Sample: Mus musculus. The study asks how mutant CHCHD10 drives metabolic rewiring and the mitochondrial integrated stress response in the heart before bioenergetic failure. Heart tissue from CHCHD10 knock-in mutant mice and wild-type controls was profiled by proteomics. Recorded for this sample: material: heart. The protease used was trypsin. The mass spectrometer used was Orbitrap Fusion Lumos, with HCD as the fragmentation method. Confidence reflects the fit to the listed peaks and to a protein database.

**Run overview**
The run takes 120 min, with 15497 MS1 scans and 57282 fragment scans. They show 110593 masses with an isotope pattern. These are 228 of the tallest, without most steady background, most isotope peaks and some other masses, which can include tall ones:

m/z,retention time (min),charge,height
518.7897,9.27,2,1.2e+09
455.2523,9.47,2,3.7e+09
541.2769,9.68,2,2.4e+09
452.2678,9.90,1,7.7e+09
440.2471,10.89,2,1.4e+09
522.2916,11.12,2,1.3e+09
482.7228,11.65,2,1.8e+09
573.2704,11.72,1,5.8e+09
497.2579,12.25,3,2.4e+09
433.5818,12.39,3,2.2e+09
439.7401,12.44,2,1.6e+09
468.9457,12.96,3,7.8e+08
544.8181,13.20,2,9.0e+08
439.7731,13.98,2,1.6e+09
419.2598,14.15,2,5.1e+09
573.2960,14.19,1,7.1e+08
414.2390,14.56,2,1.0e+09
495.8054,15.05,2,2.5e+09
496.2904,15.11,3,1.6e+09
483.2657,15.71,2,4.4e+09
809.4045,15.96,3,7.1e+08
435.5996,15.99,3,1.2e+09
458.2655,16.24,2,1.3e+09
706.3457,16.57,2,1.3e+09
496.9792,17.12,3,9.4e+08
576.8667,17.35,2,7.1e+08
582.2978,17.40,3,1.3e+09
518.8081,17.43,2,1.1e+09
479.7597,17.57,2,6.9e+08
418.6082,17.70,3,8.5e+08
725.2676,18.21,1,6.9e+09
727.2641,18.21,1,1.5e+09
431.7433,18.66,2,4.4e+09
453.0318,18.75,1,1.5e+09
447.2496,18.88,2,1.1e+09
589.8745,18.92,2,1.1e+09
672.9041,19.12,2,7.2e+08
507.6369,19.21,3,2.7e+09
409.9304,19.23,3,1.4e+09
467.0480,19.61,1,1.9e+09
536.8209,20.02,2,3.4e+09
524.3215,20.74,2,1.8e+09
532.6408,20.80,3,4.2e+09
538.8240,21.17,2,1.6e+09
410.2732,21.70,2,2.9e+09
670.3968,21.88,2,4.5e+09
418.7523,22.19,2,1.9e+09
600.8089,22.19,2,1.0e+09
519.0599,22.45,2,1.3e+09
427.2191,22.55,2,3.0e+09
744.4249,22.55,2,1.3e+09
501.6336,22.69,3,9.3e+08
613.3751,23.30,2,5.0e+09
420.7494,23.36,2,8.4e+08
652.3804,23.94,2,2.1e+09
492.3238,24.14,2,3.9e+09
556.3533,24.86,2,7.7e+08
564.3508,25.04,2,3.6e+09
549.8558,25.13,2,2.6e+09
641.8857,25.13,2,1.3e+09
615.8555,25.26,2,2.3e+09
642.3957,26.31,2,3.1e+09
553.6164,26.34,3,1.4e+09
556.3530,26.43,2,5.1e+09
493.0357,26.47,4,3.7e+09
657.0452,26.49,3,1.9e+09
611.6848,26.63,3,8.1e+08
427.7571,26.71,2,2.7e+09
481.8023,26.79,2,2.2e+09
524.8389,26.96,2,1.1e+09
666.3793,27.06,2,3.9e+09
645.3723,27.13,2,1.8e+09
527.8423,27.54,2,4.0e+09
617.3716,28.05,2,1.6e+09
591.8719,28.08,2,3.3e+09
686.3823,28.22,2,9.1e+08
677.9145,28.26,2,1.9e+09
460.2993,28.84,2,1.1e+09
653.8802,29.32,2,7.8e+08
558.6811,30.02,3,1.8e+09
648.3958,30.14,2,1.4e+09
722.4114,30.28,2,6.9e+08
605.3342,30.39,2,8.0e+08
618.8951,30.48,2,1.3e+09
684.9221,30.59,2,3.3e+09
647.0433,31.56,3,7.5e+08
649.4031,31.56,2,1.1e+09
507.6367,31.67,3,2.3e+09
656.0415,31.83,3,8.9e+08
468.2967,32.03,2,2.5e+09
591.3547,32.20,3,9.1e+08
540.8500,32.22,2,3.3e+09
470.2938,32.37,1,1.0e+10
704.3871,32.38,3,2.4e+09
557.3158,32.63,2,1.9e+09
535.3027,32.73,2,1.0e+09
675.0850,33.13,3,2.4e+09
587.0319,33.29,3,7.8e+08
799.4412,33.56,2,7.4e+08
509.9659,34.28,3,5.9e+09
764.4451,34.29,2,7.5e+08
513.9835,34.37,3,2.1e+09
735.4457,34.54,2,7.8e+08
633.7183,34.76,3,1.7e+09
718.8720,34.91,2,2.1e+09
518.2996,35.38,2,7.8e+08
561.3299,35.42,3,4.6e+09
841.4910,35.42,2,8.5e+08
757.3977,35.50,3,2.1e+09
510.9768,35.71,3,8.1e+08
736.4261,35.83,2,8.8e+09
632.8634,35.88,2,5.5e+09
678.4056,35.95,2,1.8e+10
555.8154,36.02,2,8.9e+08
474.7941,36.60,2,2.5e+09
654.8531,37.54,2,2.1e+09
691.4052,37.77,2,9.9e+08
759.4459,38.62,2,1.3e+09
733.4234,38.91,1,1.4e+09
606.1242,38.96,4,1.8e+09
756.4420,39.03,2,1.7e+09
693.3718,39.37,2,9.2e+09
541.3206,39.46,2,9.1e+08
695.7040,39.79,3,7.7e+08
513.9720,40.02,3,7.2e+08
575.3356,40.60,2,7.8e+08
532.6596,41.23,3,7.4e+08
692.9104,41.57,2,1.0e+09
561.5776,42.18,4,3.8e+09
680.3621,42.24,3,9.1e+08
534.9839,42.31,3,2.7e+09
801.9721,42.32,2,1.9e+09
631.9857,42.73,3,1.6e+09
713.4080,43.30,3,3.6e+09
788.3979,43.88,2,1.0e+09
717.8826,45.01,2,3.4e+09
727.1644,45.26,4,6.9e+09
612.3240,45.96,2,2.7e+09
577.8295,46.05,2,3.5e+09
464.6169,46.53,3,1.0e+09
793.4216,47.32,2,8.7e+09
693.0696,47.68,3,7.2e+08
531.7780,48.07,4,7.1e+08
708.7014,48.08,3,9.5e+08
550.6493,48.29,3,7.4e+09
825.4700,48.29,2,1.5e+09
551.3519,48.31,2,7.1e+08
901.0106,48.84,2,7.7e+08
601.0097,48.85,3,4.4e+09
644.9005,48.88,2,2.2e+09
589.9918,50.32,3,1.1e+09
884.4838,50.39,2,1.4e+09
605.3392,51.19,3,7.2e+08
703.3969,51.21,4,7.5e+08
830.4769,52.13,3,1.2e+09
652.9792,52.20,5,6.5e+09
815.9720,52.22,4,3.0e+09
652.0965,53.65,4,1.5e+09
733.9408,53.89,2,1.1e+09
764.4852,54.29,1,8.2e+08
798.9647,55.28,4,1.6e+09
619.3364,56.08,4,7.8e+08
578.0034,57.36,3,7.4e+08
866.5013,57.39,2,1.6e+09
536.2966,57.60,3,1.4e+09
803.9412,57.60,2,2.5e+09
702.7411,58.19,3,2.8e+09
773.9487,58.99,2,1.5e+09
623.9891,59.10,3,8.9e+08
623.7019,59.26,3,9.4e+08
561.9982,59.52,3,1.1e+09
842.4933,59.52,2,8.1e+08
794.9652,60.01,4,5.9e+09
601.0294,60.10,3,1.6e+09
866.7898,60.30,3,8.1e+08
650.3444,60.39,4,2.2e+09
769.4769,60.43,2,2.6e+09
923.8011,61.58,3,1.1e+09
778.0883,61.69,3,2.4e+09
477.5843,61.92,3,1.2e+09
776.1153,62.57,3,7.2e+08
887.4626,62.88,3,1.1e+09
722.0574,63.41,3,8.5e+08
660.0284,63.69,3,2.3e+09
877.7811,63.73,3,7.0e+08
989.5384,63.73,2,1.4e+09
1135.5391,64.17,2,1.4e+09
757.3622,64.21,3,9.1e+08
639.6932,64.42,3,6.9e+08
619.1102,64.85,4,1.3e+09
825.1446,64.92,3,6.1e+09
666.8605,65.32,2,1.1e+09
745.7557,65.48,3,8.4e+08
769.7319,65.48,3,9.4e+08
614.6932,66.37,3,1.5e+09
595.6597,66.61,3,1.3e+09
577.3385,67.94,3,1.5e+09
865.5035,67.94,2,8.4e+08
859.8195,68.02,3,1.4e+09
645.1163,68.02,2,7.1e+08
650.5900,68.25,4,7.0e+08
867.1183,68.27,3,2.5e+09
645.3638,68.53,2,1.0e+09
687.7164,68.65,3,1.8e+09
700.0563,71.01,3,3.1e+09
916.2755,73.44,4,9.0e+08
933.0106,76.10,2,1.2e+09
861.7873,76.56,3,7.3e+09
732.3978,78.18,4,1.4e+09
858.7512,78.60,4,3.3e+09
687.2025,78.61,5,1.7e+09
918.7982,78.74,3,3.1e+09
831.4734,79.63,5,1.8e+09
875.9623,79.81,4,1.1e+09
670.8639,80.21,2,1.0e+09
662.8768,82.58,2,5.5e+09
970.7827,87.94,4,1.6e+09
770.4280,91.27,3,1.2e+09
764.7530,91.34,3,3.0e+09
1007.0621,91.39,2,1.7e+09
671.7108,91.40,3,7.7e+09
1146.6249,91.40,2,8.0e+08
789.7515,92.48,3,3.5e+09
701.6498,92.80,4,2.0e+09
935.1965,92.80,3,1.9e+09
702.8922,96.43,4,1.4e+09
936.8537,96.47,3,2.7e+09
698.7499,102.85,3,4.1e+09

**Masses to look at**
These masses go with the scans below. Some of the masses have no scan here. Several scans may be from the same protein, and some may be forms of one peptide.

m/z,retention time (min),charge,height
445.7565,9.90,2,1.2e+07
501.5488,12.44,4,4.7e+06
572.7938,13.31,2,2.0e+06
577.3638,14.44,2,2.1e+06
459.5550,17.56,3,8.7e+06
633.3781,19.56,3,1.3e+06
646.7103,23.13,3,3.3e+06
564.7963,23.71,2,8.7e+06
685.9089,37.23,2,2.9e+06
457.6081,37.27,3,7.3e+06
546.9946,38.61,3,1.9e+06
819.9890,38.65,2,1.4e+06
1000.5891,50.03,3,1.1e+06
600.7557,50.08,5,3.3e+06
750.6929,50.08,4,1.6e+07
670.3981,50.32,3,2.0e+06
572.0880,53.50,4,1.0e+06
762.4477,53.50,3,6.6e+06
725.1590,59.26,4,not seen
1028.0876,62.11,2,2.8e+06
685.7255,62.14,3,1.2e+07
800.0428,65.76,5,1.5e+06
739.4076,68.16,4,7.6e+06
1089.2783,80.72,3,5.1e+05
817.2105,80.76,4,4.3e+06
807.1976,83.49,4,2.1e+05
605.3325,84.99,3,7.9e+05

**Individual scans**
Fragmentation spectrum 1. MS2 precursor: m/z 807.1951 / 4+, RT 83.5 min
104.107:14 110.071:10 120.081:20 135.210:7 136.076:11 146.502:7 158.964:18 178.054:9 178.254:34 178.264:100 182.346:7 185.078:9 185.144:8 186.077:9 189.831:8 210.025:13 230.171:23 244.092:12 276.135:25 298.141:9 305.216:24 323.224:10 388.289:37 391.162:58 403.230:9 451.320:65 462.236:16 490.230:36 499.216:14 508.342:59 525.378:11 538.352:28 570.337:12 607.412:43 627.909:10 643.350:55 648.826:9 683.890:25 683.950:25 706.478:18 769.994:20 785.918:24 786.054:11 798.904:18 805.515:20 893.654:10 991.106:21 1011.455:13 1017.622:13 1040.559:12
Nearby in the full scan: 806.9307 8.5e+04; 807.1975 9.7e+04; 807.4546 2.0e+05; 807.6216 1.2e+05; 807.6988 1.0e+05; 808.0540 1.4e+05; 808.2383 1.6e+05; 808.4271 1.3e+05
Proposed sequence: FQDVPSAGGESVAGGGTVATALDK(tmtpro)VVGK(tmtpro) 0.90
Protein: Calpastatin (Cast, P51125)
Labelled peaks: {"120.081": "imm. F", "244.092": "GGE internal", "276.135": "b2", "305.216": "intact tag", "391.162": "b3", "451.320": "y1", "462.236": "a4", "490.230": "b4", "499.216": "PSAGGE internal", "508.342": "y2", "607.412": "y3", "683.950": "y7++", "706.478": "y4", "769.994": "y9++", "805.515": "y10++", "991.106": "y15++", "1017.622": "y16-H2O++"}

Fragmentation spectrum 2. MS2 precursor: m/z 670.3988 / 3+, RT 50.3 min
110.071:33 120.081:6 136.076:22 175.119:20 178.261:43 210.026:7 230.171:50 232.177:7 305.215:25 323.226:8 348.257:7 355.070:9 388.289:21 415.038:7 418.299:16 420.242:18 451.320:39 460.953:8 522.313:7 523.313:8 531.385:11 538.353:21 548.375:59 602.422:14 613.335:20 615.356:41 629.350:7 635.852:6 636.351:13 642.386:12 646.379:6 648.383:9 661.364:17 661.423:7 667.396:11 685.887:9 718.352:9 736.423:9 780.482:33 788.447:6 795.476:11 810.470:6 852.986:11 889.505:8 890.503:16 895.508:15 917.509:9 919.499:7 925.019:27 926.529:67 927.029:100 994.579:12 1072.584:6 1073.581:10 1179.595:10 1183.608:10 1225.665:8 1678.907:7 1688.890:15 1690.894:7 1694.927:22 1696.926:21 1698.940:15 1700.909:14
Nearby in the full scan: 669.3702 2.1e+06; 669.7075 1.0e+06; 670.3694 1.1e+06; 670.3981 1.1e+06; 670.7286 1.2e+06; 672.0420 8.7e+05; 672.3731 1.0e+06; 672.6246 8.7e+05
Proposed sequence: (tmtpro)-DYK(tmtpro)VDLESK(tmtpro) 0.99
Protein: Zinc finger matrin-type protein 2 (Zmat2, Q9CPW7)
Labelled peaks: {"136.076": "imm. Y", "305.215": "intact tag", "420.242": "b1", "451.320": "y1", "538.353": "y2", "615.356": "b5++", "667.396": "y3", "736.423": "b7++", "780.482": "y4", "795.476": "y8++", "810.470": "YK(tmtpro)VD internal", "895.508": "y5", "994.579": "y6"}

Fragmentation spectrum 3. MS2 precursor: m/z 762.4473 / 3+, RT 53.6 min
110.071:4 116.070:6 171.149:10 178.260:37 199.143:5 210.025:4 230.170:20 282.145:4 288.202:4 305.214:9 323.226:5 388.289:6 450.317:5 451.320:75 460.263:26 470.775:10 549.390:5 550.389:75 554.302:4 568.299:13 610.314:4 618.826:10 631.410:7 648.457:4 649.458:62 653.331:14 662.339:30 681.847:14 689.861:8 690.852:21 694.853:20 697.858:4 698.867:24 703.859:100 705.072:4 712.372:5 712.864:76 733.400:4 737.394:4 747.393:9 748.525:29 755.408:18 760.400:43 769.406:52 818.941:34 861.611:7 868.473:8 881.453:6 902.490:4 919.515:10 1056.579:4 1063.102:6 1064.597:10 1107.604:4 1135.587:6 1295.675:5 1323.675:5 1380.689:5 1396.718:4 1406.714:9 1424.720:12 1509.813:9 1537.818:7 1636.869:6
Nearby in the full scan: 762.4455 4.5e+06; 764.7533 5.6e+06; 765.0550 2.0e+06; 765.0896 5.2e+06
Proposed sequence: (tmtpro)-IRTEDSETSTLVVVK(tmtpro) 0.99
Protein: Prolyl endopeptidase-like (Prepl, Q8C167)
Labelled peaks: {"171.149": "VV-CO internal", "199.143": "VV internal", "305.214": "intact tag", "451.320": "y1", "460.263": "b5++", "550.389": "y2", "568.299": "b7++", "610.314": "b8-NH3++", "618.826": "b8++", "649.458": "y3", "653.331": "b9-H2O++", "662.339": "b9++", "703.859": "b10-H2O++", "712.864": "b10++", "748.525": "y4", "760.400": "b11-H2O++", "769.406": "b11++", "818.941": "b12++", "861.611": "y5", "868.473": "b13++", "902.490": "b5-NH3", "919.515": "b5", "1107.604": "a7", "1135.587": "b7", "1295.675": "a9", "1323.675": "b9", "1396.718": "a10", "1406.714": "b10-H2O", "1424.720": "b10", "1509.813": "a11", "1537.818": "b11", "1636.869": "b12"}

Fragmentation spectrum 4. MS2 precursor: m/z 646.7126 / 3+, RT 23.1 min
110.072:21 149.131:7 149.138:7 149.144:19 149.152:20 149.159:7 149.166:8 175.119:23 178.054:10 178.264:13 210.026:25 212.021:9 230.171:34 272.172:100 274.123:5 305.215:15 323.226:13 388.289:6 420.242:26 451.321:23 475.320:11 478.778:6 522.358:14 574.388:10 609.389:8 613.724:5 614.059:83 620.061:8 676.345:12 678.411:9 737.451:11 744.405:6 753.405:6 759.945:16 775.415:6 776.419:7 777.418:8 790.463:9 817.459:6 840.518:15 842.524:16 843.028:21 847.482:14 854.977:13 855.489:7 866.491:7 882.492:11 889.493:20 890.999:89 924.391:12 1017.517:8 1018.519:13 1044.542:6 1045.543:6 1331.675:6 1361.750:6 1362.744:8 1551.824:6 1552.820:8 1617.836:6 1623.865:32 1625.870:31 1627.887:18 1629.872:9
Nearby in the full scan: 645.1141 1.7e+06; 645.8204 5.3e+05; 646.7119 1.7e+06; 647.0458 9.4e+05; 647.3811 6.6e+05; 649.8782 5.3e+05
Proposed sequence: (tmtpro)-DYGK(tmtpro)ESQAK(tmtpro) 0.90
Protein: Small ribosomal subunit protein eS12 (Rps12, P63323)
Labelled peaks: {"305.215": "intact tag", "420.242": "b1", "451.321": "y1", "522.358": "y2", "678.411": "y7++", "737.451": "y4", "744.405": "b8++", "759.945": "y8++", "866.491": "y5"}

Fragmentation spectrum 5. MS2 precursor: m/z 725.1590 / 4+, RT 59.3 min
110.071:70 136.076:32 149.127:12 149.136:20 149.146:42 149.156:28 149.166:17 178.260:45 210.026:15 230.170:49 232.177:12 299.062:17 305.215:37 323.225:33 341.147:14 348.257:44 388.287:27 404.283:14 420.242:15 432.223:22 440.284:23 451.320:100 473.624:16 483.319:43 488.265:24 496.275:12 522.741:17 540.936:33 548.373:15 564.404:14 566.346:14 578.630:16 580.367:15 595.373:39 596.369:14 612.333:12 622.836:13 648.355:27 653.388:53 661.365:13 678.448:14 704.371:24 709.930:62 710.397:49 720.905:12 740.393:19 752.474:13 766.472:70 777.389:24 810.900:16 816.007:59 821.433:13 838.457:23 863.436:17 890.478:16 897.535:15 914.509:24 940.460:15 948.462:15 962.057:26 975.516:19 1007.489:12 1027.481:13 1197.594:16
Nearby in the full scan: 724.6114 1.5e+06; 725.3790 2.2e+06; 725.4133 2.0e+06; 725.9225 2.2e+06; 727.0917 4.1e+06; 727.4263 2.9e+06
Proposed sequence: (tmtpro)-DIK(tmtpro)PENLLVYEHQDGSK(tmtpro) 0.99
Protein: Serine/threonine-protein kinase DCLK1 (Dclk1, Q9JLM8)
Labelled peaks: {"110.071": "imm. H", "136.076": "imm. Y", "305.215": "intact tag", "341.147": "PEN internal", "420.242": "b1", "440.284": "NLLV internal", "451.320": "y1", "483.319": "b3++", "488.265": "y6++", "595.373": "y3", "596.369": "b5++", "653.388": "b6++", "709.930": "b7++", "710.397": "y4", "720.905": "precursor-NH3++++", "740.393": "y10++", "766.472": "b8++", "816.007": "b9++", "821.433": "y5-NH3", "838.457": "y5", "897.535": "b10++", "962.057": "b11++", "975.516": "y6"}

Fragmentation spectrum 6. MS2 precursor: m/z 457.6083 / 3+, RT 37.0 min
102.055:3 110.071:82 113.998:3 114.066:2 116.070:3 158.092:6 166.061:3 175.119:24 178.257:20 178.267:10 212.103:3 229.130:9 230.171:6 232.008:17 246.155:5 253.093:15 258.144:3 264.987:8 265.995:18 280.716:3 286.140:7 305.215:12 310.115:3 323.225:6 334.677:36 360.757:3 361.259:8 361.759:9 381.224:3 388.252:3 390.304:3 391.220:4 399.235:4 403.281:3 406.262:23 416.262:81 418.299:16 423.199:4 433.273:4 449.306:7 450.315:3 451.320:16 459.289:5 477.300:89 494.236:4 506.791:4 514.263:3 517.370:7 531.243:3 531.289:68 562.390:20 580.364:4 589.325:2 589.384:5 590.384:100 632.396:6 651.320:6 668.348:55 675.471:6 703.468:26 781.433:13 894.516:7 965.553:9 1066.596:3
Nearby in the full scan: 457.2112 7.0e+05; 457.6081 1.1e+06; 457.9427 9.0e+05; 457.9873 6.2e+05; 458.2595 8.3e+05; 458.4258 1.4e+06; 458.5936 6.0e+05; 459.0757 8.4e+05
Proposed sequence: (tmtpro)-TALIHDGLAR 0.99
Protein: Small ribosomal subunit protein eS12 (Rps12, P63323)
Labelled peaks: {"110.071": "imm. H", "158.092": "y1-NH3", "175.119": "y1", "229.130": "y2-NH3", "246.155": "y2", "253.093": "HD internal", "286.140": "DGL internal", "305.215": "intact tag", "310.115": "HDG internal", "334.677": "y6++", "391.220": "y7++", "399.235": "y4-NH3", "406.262": "b1", "416.262": "y4", "423.199": "IHDG internal", "449.306": "a2", "459.289": "b2-H2O", "477.300": "b2", "506.791": "b7++", "514.263": "y5-NH3", "531.289": "y5", "562.390": "a3", "590.384": "b3", "651.320": "y6-NH3", "668.348": "y6", "675.471": "a4", "703.468": "b4", "781.433": "y7", "894.516": "y8", "965.553": "y9"}

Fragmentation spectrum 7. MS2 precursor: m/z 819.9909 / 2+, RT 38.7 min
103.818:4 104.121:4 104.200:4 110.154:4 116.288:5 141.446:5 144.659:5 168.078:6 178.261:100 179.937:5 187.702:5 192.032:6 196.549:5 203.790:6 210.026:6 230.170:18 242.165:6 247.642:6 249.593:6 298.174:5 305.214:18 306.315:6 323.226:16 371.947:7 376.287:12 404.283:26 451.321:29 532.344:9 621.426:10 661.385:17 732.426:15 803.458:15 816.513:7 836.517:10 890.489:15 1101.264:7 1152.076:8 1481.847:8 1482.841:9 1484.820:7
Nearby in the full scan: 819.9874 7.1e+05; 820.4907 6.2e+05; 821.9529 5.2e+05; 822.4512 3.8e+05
Proposed sequence: (tmtpro)-VQEAASQGLK(tmtpro) 0.99
Protein: Raftlin (Rftn1, Q6A0D4)
Labelled peaks: {"305.214": "intact tag", "376.287": "a1", "404.283": "b1", "451.321": "y1", "532.344": "b2", "621.426": "y3", "661.385": "b3", "732.426": "b4", "803.458": "b5", "836.517": "y5", "890.489": "b6"}

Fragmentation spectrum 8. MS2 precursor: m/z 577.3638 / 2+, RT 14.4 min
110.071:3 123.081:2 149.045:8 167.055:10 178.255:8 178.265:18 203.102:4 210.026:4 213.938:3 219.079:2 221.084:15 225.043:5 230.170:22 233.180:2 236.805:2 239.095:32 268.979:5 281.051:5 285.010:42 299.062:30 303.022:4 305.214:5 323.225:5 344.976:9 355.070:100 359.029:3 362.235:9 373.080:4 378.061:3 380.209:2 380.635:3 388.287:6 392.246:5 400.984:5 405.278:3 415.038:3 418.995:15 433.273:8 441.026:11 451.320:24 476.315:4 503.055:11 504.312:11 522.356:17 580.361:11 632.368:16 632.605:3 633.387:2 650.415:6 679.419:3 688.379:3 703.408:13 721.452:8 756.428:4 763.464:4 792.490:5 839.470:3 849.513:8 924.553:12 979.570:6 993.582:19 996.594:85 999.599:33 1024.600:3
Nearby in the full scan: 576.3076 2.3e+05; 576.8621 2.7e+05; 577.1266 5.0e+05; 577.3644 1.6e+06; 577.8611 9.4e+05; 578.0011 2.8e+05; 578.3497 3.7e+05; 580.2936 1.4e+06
Proposed sequence: (tmtpro)-GGGGVAK(tmtpro) 0.80
Protein: ER membrane associated RNA degradation (Ermard, A0A2I3BPX2), if the peptide is right
Labelled peaks: {"305.214": "intact tag", "362.235": "b1", "451.320": "y1", "522.356": "y2", "632.368": "b5", "703.408": "b6", "792.490": "y6"}

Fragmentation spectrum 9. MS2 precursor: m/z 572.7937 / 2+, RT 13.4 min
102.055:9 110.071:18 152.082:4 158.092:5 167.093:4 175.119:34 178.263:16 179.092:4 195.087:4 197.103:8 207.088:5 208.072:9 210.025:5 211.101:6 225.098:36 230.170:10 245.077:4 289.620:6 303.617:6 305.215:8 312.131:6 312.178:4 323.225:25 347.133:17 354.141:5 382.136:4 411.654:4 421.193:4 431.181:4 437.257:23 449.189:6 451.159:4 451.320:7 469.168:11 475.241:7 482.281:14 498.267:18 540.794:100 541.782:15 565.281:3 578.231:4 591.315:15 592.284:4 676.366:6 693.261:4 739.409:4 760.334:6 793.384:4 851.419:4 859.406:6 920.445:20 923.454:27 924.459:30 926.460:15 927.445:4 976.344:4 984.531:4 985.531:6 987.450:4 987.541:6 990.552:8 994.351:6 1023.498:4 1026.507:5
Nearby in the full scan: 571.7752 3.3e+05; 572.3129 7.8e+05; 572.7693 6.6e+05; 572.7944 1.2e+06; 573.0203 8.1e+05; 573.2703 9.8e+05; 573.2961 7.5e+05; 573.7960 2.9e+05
Proposed sequence: (tmtpro)-ASM(ox)C(cam)SIR 0.60
Protein: Calpastatin (Cast, P51125), if the peptide is right
Labelled peaks: {"158.092": "y1-NH3", "175.119": "y1", "305.215": "intact tag", "540.794": "precursor-CH4SO++", "793.384": "b5-CH4SO"}

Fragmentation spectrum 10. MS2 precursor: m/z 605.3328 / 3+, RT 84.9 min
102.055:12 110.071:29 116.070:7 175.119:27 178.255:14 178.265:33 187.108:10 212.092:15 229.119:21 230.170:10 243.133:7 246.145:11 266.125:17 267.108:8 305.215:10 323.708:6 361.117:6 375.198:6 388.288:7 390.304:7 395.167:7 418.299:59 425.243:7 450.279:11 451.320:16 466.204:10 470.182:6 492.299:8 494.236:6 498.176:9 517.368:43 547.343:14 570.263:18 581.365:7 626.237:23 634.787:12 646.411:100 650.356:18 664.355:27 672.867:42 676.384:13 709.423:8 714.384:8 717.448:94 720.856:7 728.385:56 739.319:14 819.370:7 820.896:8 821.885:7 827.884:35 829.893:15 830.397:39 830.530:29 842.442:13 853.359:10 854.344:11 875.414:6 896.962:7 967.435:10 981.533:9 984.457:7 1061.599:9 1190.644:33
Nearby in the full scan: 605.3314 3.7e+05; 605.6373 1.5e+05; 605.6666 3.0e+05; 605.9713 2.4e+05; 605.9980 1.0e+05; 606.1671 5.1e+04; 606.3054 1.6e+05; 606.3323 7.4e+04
Proposed sequence: (tmtpro)-LVEALC(cam)AEHQINL 0.99
Protein: Small ribosomal subunit protein eS12 (Rps12, P63323)
Labelled peaks: {"102.055": "imm. E", "110.071": "imm. H", "229.119": "y2-NH3", "246.145": "y2", "266.125": "HQ internal", "267.108": "EH internal", "305.215": "intact tag", "361.117": "C(cam)AE internal", "390.304": "a1", "395.167": "EHQ internal", "418.299": "b1", "466.204": "AEHQ internal", "498.176": "C(cam)AEH internal", "517.368": "b2", "646.411": "b3", "664.355": "b9++", "717.448": "b4", "728.385": "b10++", "830.530": "b5", "967.435": "y8-NH3", "984.457": "y8", "1061.599": "b7", "1190.644": "b8"}

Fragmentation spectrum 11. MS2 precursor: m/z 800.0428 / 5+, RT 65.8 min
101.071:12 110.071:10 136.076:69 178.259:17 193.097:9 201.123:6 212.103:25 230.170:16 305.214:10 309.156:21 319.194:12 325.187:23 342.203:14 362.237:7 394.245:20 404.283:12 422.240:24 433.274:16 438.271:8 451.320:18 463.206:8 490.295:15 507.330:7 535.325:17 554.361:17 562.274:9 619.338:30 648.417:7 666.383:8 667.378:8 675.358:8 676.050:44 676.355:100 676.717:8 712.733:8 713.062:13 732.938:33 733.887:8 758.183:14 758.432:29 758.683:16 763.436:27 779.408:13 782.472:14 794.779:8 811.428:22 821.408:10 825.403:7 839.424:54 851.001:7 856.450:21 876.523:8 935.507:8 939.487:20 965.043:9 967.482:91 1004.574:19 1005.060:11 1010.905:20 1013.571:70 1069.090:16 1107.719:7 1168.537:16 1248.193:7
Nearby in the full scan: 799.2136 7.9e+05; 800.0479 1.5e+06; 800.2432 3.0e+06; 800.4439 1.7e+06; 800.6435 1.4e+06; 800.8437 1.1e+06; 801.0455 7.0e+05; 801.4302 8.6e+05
Proposed sequence: (tmtpro)-GAGEGYQPPNIILDIQPGGNHVIEDSHK(tmtpro)K(tmtpro) 0.99
Protein: Prolyl endopeptidase-like (Prepl, Q8C167)
Labelled peaks: {"101.071": "imm. Q", "110.071": "imm. H", "136.076": "imm. Y", "212.103": "PN internal", "305.214": "intact tag", "309.156": "PPN internal", "325.187": "PNI internal", "342.203": "ILD internal", "362.237": "b1", "422.240": "PPNI internal", "433.274": "b2", "438.271": "PNII internal", "451.320": "y1", "463.206": "PGGNH internal", "490.295": "b3", "535.325": "PPNII internal", "554.361": "y4++", "562.274": "PGGNHV internal", "619.338": "b4", "666.383": "PNIILD internal", "676.050": "y13+++", "676.355": "b5", "732.938": "y7++", "782.472": "y8++", "794.779": "y16+++", "811.428": "a6", "821.408": "b6-H2O", "839.424": "b6", "851.001": "y9++", "939.487": "a7", "965.043": "y12++", "967.482": "b7", "1004.574": "y13-H2O++", "1005.060": "y13-NH3++", "1013.571": "y13++", "1069.090": "y14-NH3++", "1107.719": "y4", "1248.193": "y17++"}

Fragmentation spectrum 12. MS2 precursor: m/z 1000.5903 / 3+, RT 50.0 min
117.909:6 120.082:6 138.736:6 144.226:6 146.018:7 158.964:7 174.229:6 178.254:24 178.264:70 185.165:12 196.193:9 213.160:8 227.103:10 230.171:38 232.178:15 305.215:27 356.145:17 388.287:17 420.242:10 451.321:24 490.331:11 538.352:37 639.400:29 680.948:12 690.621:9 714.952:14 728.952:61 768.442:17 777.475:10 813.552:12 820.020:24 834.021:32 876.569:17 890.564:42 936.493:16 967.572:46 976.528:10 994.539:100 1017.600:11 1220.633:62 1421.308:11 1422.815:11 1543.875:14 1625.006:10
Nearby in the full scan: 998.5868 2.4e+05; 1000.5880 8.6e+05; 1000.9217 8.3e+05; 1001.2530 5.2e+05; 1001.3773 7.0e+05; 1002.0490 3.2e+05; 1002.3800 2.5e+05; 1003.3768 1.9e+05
Proposed sequence: (tmtpro)-DK(tmtpro)DGK(tmtpro)PLLPEPEETSK(tmtpro) 0.99
Protein: Calpastatin (Cast, P51125)
Labelled peaks: {"227.103": "PE internal", "305.215": "intact tag", "356.145": "EPE internal", "420.242": "b1", "451.321": "y1", "490.331": "GK(tmtpro) internal", "538.352": "y2", "639.400": "y3", "728.952": "b5++", "768.442": "y4", "777.475": "b6++", "834.021": "b7++", "890.564": "b8++", "967.572": "b3", "976.528": "y6-H2O", "994.539": "y6", "1220.633": "y8"}

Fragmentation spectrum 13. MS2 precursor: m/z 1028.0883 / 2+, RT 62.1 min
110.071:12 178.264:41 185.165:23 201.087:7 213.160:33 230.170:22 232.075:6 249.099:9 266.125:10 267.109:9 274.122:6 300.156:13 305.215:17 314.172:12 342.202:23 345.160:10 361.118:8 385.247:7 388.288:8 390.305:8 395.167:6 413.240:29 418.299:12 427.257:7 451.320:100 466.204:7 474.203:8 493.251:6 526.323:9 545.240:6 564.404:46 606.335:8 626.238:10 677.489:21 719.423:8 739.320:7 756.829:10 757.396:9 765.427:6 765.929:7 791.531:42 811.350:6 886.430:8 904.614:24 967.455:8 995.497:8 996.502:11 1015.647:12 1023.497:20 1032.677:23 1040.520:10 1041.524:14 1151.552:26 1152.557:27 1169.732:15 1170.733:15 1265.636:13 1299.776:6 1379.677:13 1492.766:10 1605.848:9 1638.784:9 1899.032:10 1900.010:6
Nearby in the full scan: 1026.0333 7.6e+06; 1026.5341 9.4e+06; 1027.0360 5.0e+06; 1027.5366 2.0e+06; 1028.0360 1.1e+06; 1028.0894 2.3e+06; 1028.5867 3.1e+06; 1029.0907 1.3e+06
Proposed sequence: LVEALC(cam)AEHQINLIK(tmtpro) 0.99
Protein: Small ribosomal subunit protein eS12 (Rps12, P63323)
Labelled peaks: {"110.071": "imm. H", "185.165": "a2", "201.087": "EA internal", "213.160": "b2", "232.075": "C(cam)A internal", "249.099": "EH-H2O internal", "266.125": "HQ internal", "267.109": "EH internal", "274.122": "LC(cam) internal", "300.156": "VEA internal", "305.215": "intact tag", "314.172": "EAL internal", "342.202": "b3", "345.160": "ALC(cam) internal", "361.118": "C(cam)AE internal", "385.247": "a4", "395.167": "EHQ internal", "413.240": "b4", "451.320": "y1", "466.204": "AEHQ internal", "474.203": "EALC(cam) internal", "493.251": "HQIN internal", "526.323": "b5", "564.404": "y2", "677.489": "y3", "757.396": "b7", "765.427": "y10++", "765.929": "y10++ iso1", "791.531": "y4", "886.430": "b8", "904.614": "y5", "995.497": "a9", "1015.647": "y6-NH3", "1023.497": "b9", "1032.677": "y6", "1151.552": "b10", "1152.557": "b10 iso1", "1169.732": "y7", "1170.733": "y7 iso1"}

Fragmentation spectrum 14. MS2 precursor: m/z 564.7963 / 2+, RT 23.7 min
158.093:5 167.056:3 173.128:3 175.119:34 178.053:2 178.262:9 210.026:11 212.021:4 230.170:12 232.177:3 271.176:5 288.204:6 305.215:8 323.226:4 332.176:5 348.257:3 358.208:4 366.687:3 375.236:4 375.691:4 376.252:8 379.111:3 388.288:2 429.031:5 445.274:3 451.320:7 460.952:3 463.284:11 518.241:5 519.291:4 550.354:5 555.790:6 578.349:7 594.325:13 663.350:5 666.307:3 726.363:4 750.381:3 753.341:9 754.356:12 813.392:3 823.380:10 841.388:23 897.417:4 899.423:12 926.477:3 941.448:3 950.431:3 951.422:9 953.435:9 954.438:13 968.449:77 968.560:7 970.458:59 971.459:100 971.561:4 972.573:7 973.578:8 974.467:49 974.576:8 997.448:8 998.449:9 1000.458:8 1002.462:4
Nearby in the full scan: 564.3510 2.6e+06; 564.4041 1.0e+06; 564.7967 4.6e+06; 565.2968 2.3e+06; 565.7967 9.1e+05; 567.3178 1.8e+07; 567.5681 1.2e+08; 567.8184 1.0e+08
Proposed sequence: (tmtpro)-ASMC(cam)SIR 0.99
Protein: Calpastatin (Cast, P51125)
Labelled peaks: {"158.093": "y1-NH3", "175.119": "y1", "271.176": "y2-NH3", "288.204": "y2", "305.215": "intact tag", "348.257": "a1", "358.208": "y3-NH3", "375.236": "y3", "376.252": "b1", "379.111": "SMC(cam) internal", "445.274": "b2-H2O", "463.284": "b2", "518.241": "y4-NH3", "555.790": "precursor-H2O++", "594.325": "b3", "666.307": "y5", "726.363": "a4", "753.341": "y6", "754.356": "b4", "813.392": "a5", "823.380": "b5-H2O", "841.388": "b5"}

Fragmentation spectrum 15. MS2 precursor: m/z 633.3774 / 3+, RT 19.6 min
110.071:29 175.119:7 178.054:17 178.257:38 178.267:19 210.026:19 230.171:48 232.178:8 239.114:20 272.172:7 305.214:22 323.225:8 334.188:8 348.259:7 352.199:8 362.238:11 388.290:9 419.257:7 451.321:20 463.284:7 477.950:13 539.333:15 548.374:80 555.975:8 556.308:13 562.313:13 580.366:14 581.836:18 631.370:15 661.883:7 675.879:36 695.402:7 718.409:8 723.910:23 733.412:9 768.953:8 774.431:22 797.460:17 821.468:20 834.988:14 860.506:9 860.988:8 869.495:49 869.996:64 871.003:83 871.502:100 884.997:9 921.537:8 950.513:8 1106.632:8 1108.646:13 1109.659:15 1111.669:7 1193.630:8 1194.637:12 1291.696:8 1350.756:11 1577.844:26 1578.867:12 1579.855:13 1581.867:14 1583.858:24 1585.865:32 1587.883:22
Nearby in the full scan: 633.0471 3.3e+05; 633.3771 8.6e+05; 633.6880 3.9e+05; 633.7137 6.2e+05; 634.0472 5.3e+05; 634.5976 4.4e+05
Proposed sequence: (tmtpro)-GGPK(tmtpro)EGSEPK(tmtpro) 0.99
Protein: Calpastatin (Cast, P51125)
Labelled peaks: {"305.214": "intact tag", "362.238": "b1", "419.257": "b2", "451.321": "y1", "539.333": "b5++", "548.374": "y2", "675.879": "b8++", "768.953": "y9++", "821.468": "y5", "950.513": "y6", "1350.756": "b8"}

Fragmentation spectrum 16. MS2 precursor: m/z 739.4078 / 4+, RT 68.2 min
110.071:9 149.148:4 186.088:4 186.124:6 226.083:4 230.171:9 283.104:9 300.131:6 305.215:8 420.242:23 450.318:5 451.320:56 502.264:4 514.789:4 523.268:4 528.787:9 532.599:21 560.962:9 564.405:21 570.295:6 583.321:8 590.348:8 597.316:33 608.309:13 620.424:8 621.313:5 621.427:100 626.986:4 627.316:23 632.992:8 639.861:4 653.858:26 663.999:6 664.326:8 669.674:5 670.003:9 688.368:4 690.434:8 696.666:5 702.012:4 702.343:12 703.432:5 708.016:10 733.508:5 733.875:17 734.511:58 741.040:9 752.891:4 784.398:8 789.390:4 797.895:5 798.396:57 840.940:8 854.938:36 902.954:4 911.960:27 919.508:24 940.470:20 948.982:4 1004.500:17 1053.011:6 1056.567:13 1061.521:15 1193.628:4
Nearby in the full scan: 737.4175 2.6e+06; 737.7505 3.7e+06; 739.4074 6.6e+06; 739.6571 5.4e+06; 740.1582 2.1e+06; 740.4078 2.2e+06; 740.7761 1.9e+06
Proposed sequence: (tmtpro)-N(deam)GLLTDHHIC(cam)EINGQNVIGLK(tmtpro) 0.99
Protein: Syntenin-1 (Sdcbp, O08992)
Labelled peaks: {"110.071": "imm. H", "186.088": "GQ internal", "300.131": "NGQ internal", "305.215": "intact tag", "420.242": "b1", "451.320": "y1", "528.787": "b7++", "532.599": "b11+++", "564.405": "y2", "570.295": "b12+++", "590.348": "b3", "597.316": "b8++", "608.309": "b13+++", "621.427": "y3", "627.316": "b14+++", "653.858": "b9++", "670.003": "b15+++", "703.432": "b4", "708.016": "b16+++", "733.875": "b10++", "734.511": "y4", "741.040": "b17+++", "789.390": "b11-H2O++", "798.396": "b11++", "854.938": "b12++", "902.954": "b13-H2O++", "911.960": "b13++", "919.508": "b6", "940.470": "b14++", "1004.500": "b15++", "1053.011": "b16-NH3++", "1056.567": "b7", "1061.521": "b16++", "1193.628": "b8"}

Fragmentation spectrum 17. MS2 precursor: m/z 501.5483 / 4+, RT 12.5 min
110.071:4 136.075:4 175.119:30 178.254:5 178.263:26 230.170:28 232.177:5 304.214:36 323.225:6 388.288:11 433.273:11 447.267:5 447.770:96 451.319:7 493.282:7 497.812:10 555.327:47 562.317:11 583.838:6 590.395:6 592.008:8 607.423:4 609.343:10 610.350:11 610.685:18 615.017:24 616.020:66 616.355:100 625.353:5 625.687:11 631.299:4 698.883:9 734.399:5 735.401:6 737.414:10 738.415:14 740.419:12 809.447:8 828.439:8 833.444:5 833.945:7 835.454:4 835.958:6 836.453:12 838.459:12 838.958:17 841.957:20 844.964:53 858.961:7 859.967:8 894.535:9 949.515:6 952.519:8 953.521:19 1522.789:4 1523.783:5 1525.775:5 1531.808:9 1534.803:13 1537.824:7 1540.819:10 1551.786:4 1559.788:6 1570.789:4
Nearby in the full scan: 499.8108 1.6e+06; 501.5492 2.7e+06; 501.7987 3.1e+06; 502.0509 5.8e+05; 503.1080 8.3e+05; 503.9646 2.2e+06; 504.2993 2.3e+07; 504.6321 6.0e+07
Proposed sequence: (tmtpro)-QEK(tmtpro)DGTEK(tmtpro)R 0.99
Protein: High mobility group protein HMG-I/HMG-Y (Hmga1, P17095)
Labelled peaks: {"175.119": "y1", "304.214": "y2++", "433.273": "b1", "447.770": "y5++", "497.812": "b3++", "555.327": "b4++", "562.317": "b2", "583.838": "b5++", "590.395": "y2-NH3", "607.423": "y2", "625.353": "b6-H2O++", "698.883": "b7++", "734.399": "EK(tmtpro)DG internal", "894.535": "y5"}

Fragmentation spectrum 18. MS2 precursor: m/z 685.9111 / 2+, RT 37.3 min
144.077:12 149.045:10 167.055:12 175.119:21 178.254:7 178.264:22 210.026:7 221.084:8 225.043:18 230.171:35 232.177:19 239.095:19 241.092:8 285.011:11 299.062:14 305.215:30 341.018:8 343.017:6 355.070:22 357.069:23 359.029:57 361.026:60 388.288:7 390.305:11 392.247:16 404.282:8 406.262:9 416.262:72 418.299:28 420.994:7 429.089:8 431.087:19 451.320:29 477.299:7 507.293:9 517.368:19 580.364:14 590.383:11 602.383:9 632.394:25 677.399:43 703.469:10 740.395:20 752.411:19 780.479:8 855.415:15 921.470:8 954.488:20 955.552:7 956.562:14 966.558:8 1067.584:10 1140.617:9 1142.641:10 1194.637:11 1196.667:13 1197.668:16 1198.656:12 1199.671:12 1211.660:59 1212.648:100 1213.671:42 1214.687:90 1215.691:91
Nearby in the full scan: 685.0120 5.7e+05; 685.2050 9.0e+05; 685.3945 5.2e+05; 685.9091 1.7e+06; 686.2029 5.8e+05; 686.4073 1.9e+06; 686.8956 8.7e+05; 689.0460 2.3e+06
The same neutral mass as scan 6, at another charge and at about the same time. Shared peaks include that scan's b1, b2, b3, b4, y1 and y4.
Proposed sequence: (tmtpro)-TALIHDGLAR 0.90
Protein: Small ribosomal subunit protein eS12 (Rps12, P63323)
Labelled peaks: {"175.119": "y1", "305.215": "intact tag", "406.262": "b1", "416.262": "y4", "477.299": "b2", "590.383": "b3", "677.399": "precursor-NH3++", "703.469": "b4", "955.552": "b6"}

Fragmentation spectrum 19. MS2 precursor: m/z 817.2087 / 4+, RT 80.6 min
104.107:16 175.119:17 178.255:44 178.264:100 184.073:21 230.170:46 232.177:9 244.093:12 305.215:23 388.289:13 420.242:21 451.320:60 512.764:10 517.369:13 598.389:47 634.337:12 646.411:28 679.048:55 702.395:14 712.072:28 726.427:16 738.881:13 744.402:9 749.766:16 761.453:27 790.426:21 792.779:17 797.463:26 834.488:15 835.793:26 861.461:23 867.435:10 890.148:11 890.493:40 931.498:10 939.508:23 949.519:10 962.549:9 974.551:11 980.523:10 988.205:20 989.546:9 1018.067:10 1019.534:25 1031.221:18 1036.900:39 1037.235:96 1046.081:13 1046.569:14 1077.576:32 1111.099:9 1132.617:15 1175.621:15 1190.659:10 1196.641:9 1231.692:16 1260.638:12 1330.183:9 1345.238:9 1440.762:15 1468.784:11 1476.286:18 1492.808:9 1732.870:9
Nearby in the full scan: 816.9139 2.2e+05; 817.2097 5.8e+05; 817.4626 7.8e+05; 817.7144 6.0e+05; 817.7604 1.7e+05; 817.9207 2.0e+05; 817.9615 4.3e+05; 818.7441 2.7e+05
Relative to scan 4, the neutral mass is about 1327.69 Da heavier. Shared peaks include scan 4's b1, b8++ and y1.
Proposed sequence: (tmtpro)-DYGK(tmtpro)ESQAK(tmtpro)DVIEEYFK(tmtpro) 0.99
Protein: Small ribosomal subunit protein eS12 (Rps12, P63323)
Labelled peaks: {"305.215": "intact tag", "420.242": "b1", "451.320": "y1", "598.389": "y2", "679.048": "b10+++", "712.072": "b11+++", "744.402": "b8++", "749.766": "b12+++", "761.453": "y3", "792.779": "b13+++", "835.793": "b14+++", "890.148": "b15+++", "890.493": "y4", "949.519": "y16+++", "1018.067": "b10++", "1019.534": "y5", "1132.617": "y6", "1231.692": "y7"}
Probably co-isolated: (tmtpro)-VIESTQDLGNDLAGVM(ox)ALQR [z=3] - y1 175.119, b2 517.369, y5 634.337, b3 646.411, y7 790.426, b5 834.488, y8 861.461, b6 962.549, y9 974.551, b7 1077.576, b8 1190.659, y12 1260.638

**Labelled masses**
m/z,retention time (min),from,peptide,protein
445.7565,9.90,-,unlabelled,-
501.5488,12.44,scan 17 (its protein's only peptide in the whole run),(tmtpro)-QEK(tmtpro)DGTEK(tmtpro)R,Hmga1 (rests on one peptide)
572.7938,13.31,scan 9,(tmtpro)-ASM(ox)C(cam)SIR (uncertain),"Cast, if the peptide is right"
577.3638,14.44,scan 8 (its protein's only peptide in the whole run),(tmtpro)-GGGGVAK(tmtpro) (uncertain),"Ermard, if the peptide is right (rests on one peptide)"
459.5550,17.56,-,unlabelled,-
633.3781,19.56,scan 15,(tmtpro)-GGPK(tmtpro)EGSEPK(tmtpro),Cast
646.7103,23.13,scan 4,(tmtpro)-DYGK(tmtpro)ESQAK(tmtpro),Rps12
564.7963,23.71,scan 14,(tmtpro)-ASMC(cam)SIR,Cast
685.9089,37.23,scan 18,(tmtpro)-TALIHDGLAR,Rps12
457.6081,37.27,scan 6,(tmtpro)-TALIHDGLAR,Rps12
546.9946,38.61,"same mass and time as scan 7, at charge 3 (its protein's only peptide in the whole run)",(tmtpro)-VQEAASQGLK(tmtpro),Rftn1 (rests on one peptide)
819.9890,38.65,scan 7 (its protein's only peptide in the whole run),(tmtpro)-VQEAASQGLK(tmtpro),Rftn1 (rests on one peptide)
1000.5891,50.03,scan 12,(tmtpro)-DK(tmtpro)DGK(tmtpro)PLLPEPEETSK(tmtpro),Cast
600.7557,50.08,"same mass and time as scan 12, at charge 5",(tmtpro)-DK(tmtpro)DGK(tmtpro)PLLPEPEETSK(tmtpro),Cast
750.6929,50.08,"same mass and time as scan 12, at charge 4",(tmtpro)-DK(tmtpro)DGK(tmtpro)PLLPEPEETSK(tmtpro),Cast
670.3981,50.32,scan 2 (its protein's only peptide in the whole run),(tmtpro)-DYK(tmtpro)VDLESK(tmtpro),Zmat2 (rests on one peptide)
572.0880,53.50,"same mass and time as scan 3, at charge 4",(tmtpro)-IRTEDSETSTLVVVK(tmtpro),Prepl
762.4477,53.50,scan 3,(tmtpro)-IRTEDSETSTLVVVK(tmtpro),Prepl
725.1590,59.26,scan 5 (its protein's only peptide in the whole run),(tmtpro)-DIK(tmtpro)PENLLVYEHQDGSK(tmtpro),Dclk1 (rests on one peptide)
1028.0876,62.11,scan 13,LVEALC(cam)AEHQINLIK(tmtpro),Rps12
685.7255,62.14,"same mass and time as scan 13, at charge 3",LVEALC(cam)AEHQINLIK(tmtpro),Rps12
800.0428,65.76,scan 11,(tmtpro)-GAGEGYQPPNIILDIQPGGNHVIEDSHK(tmtpro)K(tmtpro),Prepl
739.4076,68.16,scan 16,(tmtpro)-N(deam)GLLTDHHIC(cam)EINGQNVIGLK(tmtpro),Sdcbp
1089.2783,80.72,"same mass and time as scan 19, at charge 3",(tmtpro)-DYGK(tmtpro)ESQAK(tmtpro)DVIEEYFK(tmtpro),Rps12
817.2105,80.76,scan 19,(tmtpro)-DYGK(tmtpro)ESQAK(tmtpro)DVIEEYFK(tmtpro),Rps12
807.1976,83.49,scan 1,FQDVPSAGGESVAGGGTVATALDK(tmtpro)VVGK(tmtpro),Cast
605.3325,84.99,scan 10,(tmtpro)-LVEALC(cam)AEHQINL,Rps12

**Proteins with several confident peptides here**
- Scans 1, 12, 14 and 15: 4 peptides of Calpastatin (Cast, P51125). These scans cover residues 133-142, 181-208, 426-441 and 488-494 of its 788 residues. Scan 9 may belong here too.
- Scans 3 and 11: 2 peptides of Prolyl endopeptidase-like (Prepl, Q8C167). These scans cover residues 172-186 and 668-696 of its 725 residues.
- Scans 4, 6, 10, 13, 18 and 19: 5 peptides of Small ribosomal subunit protein eS12 (Rps12, P63323). These scans cover residues 24-33, 64-78 and 113-129 of its 132 residues.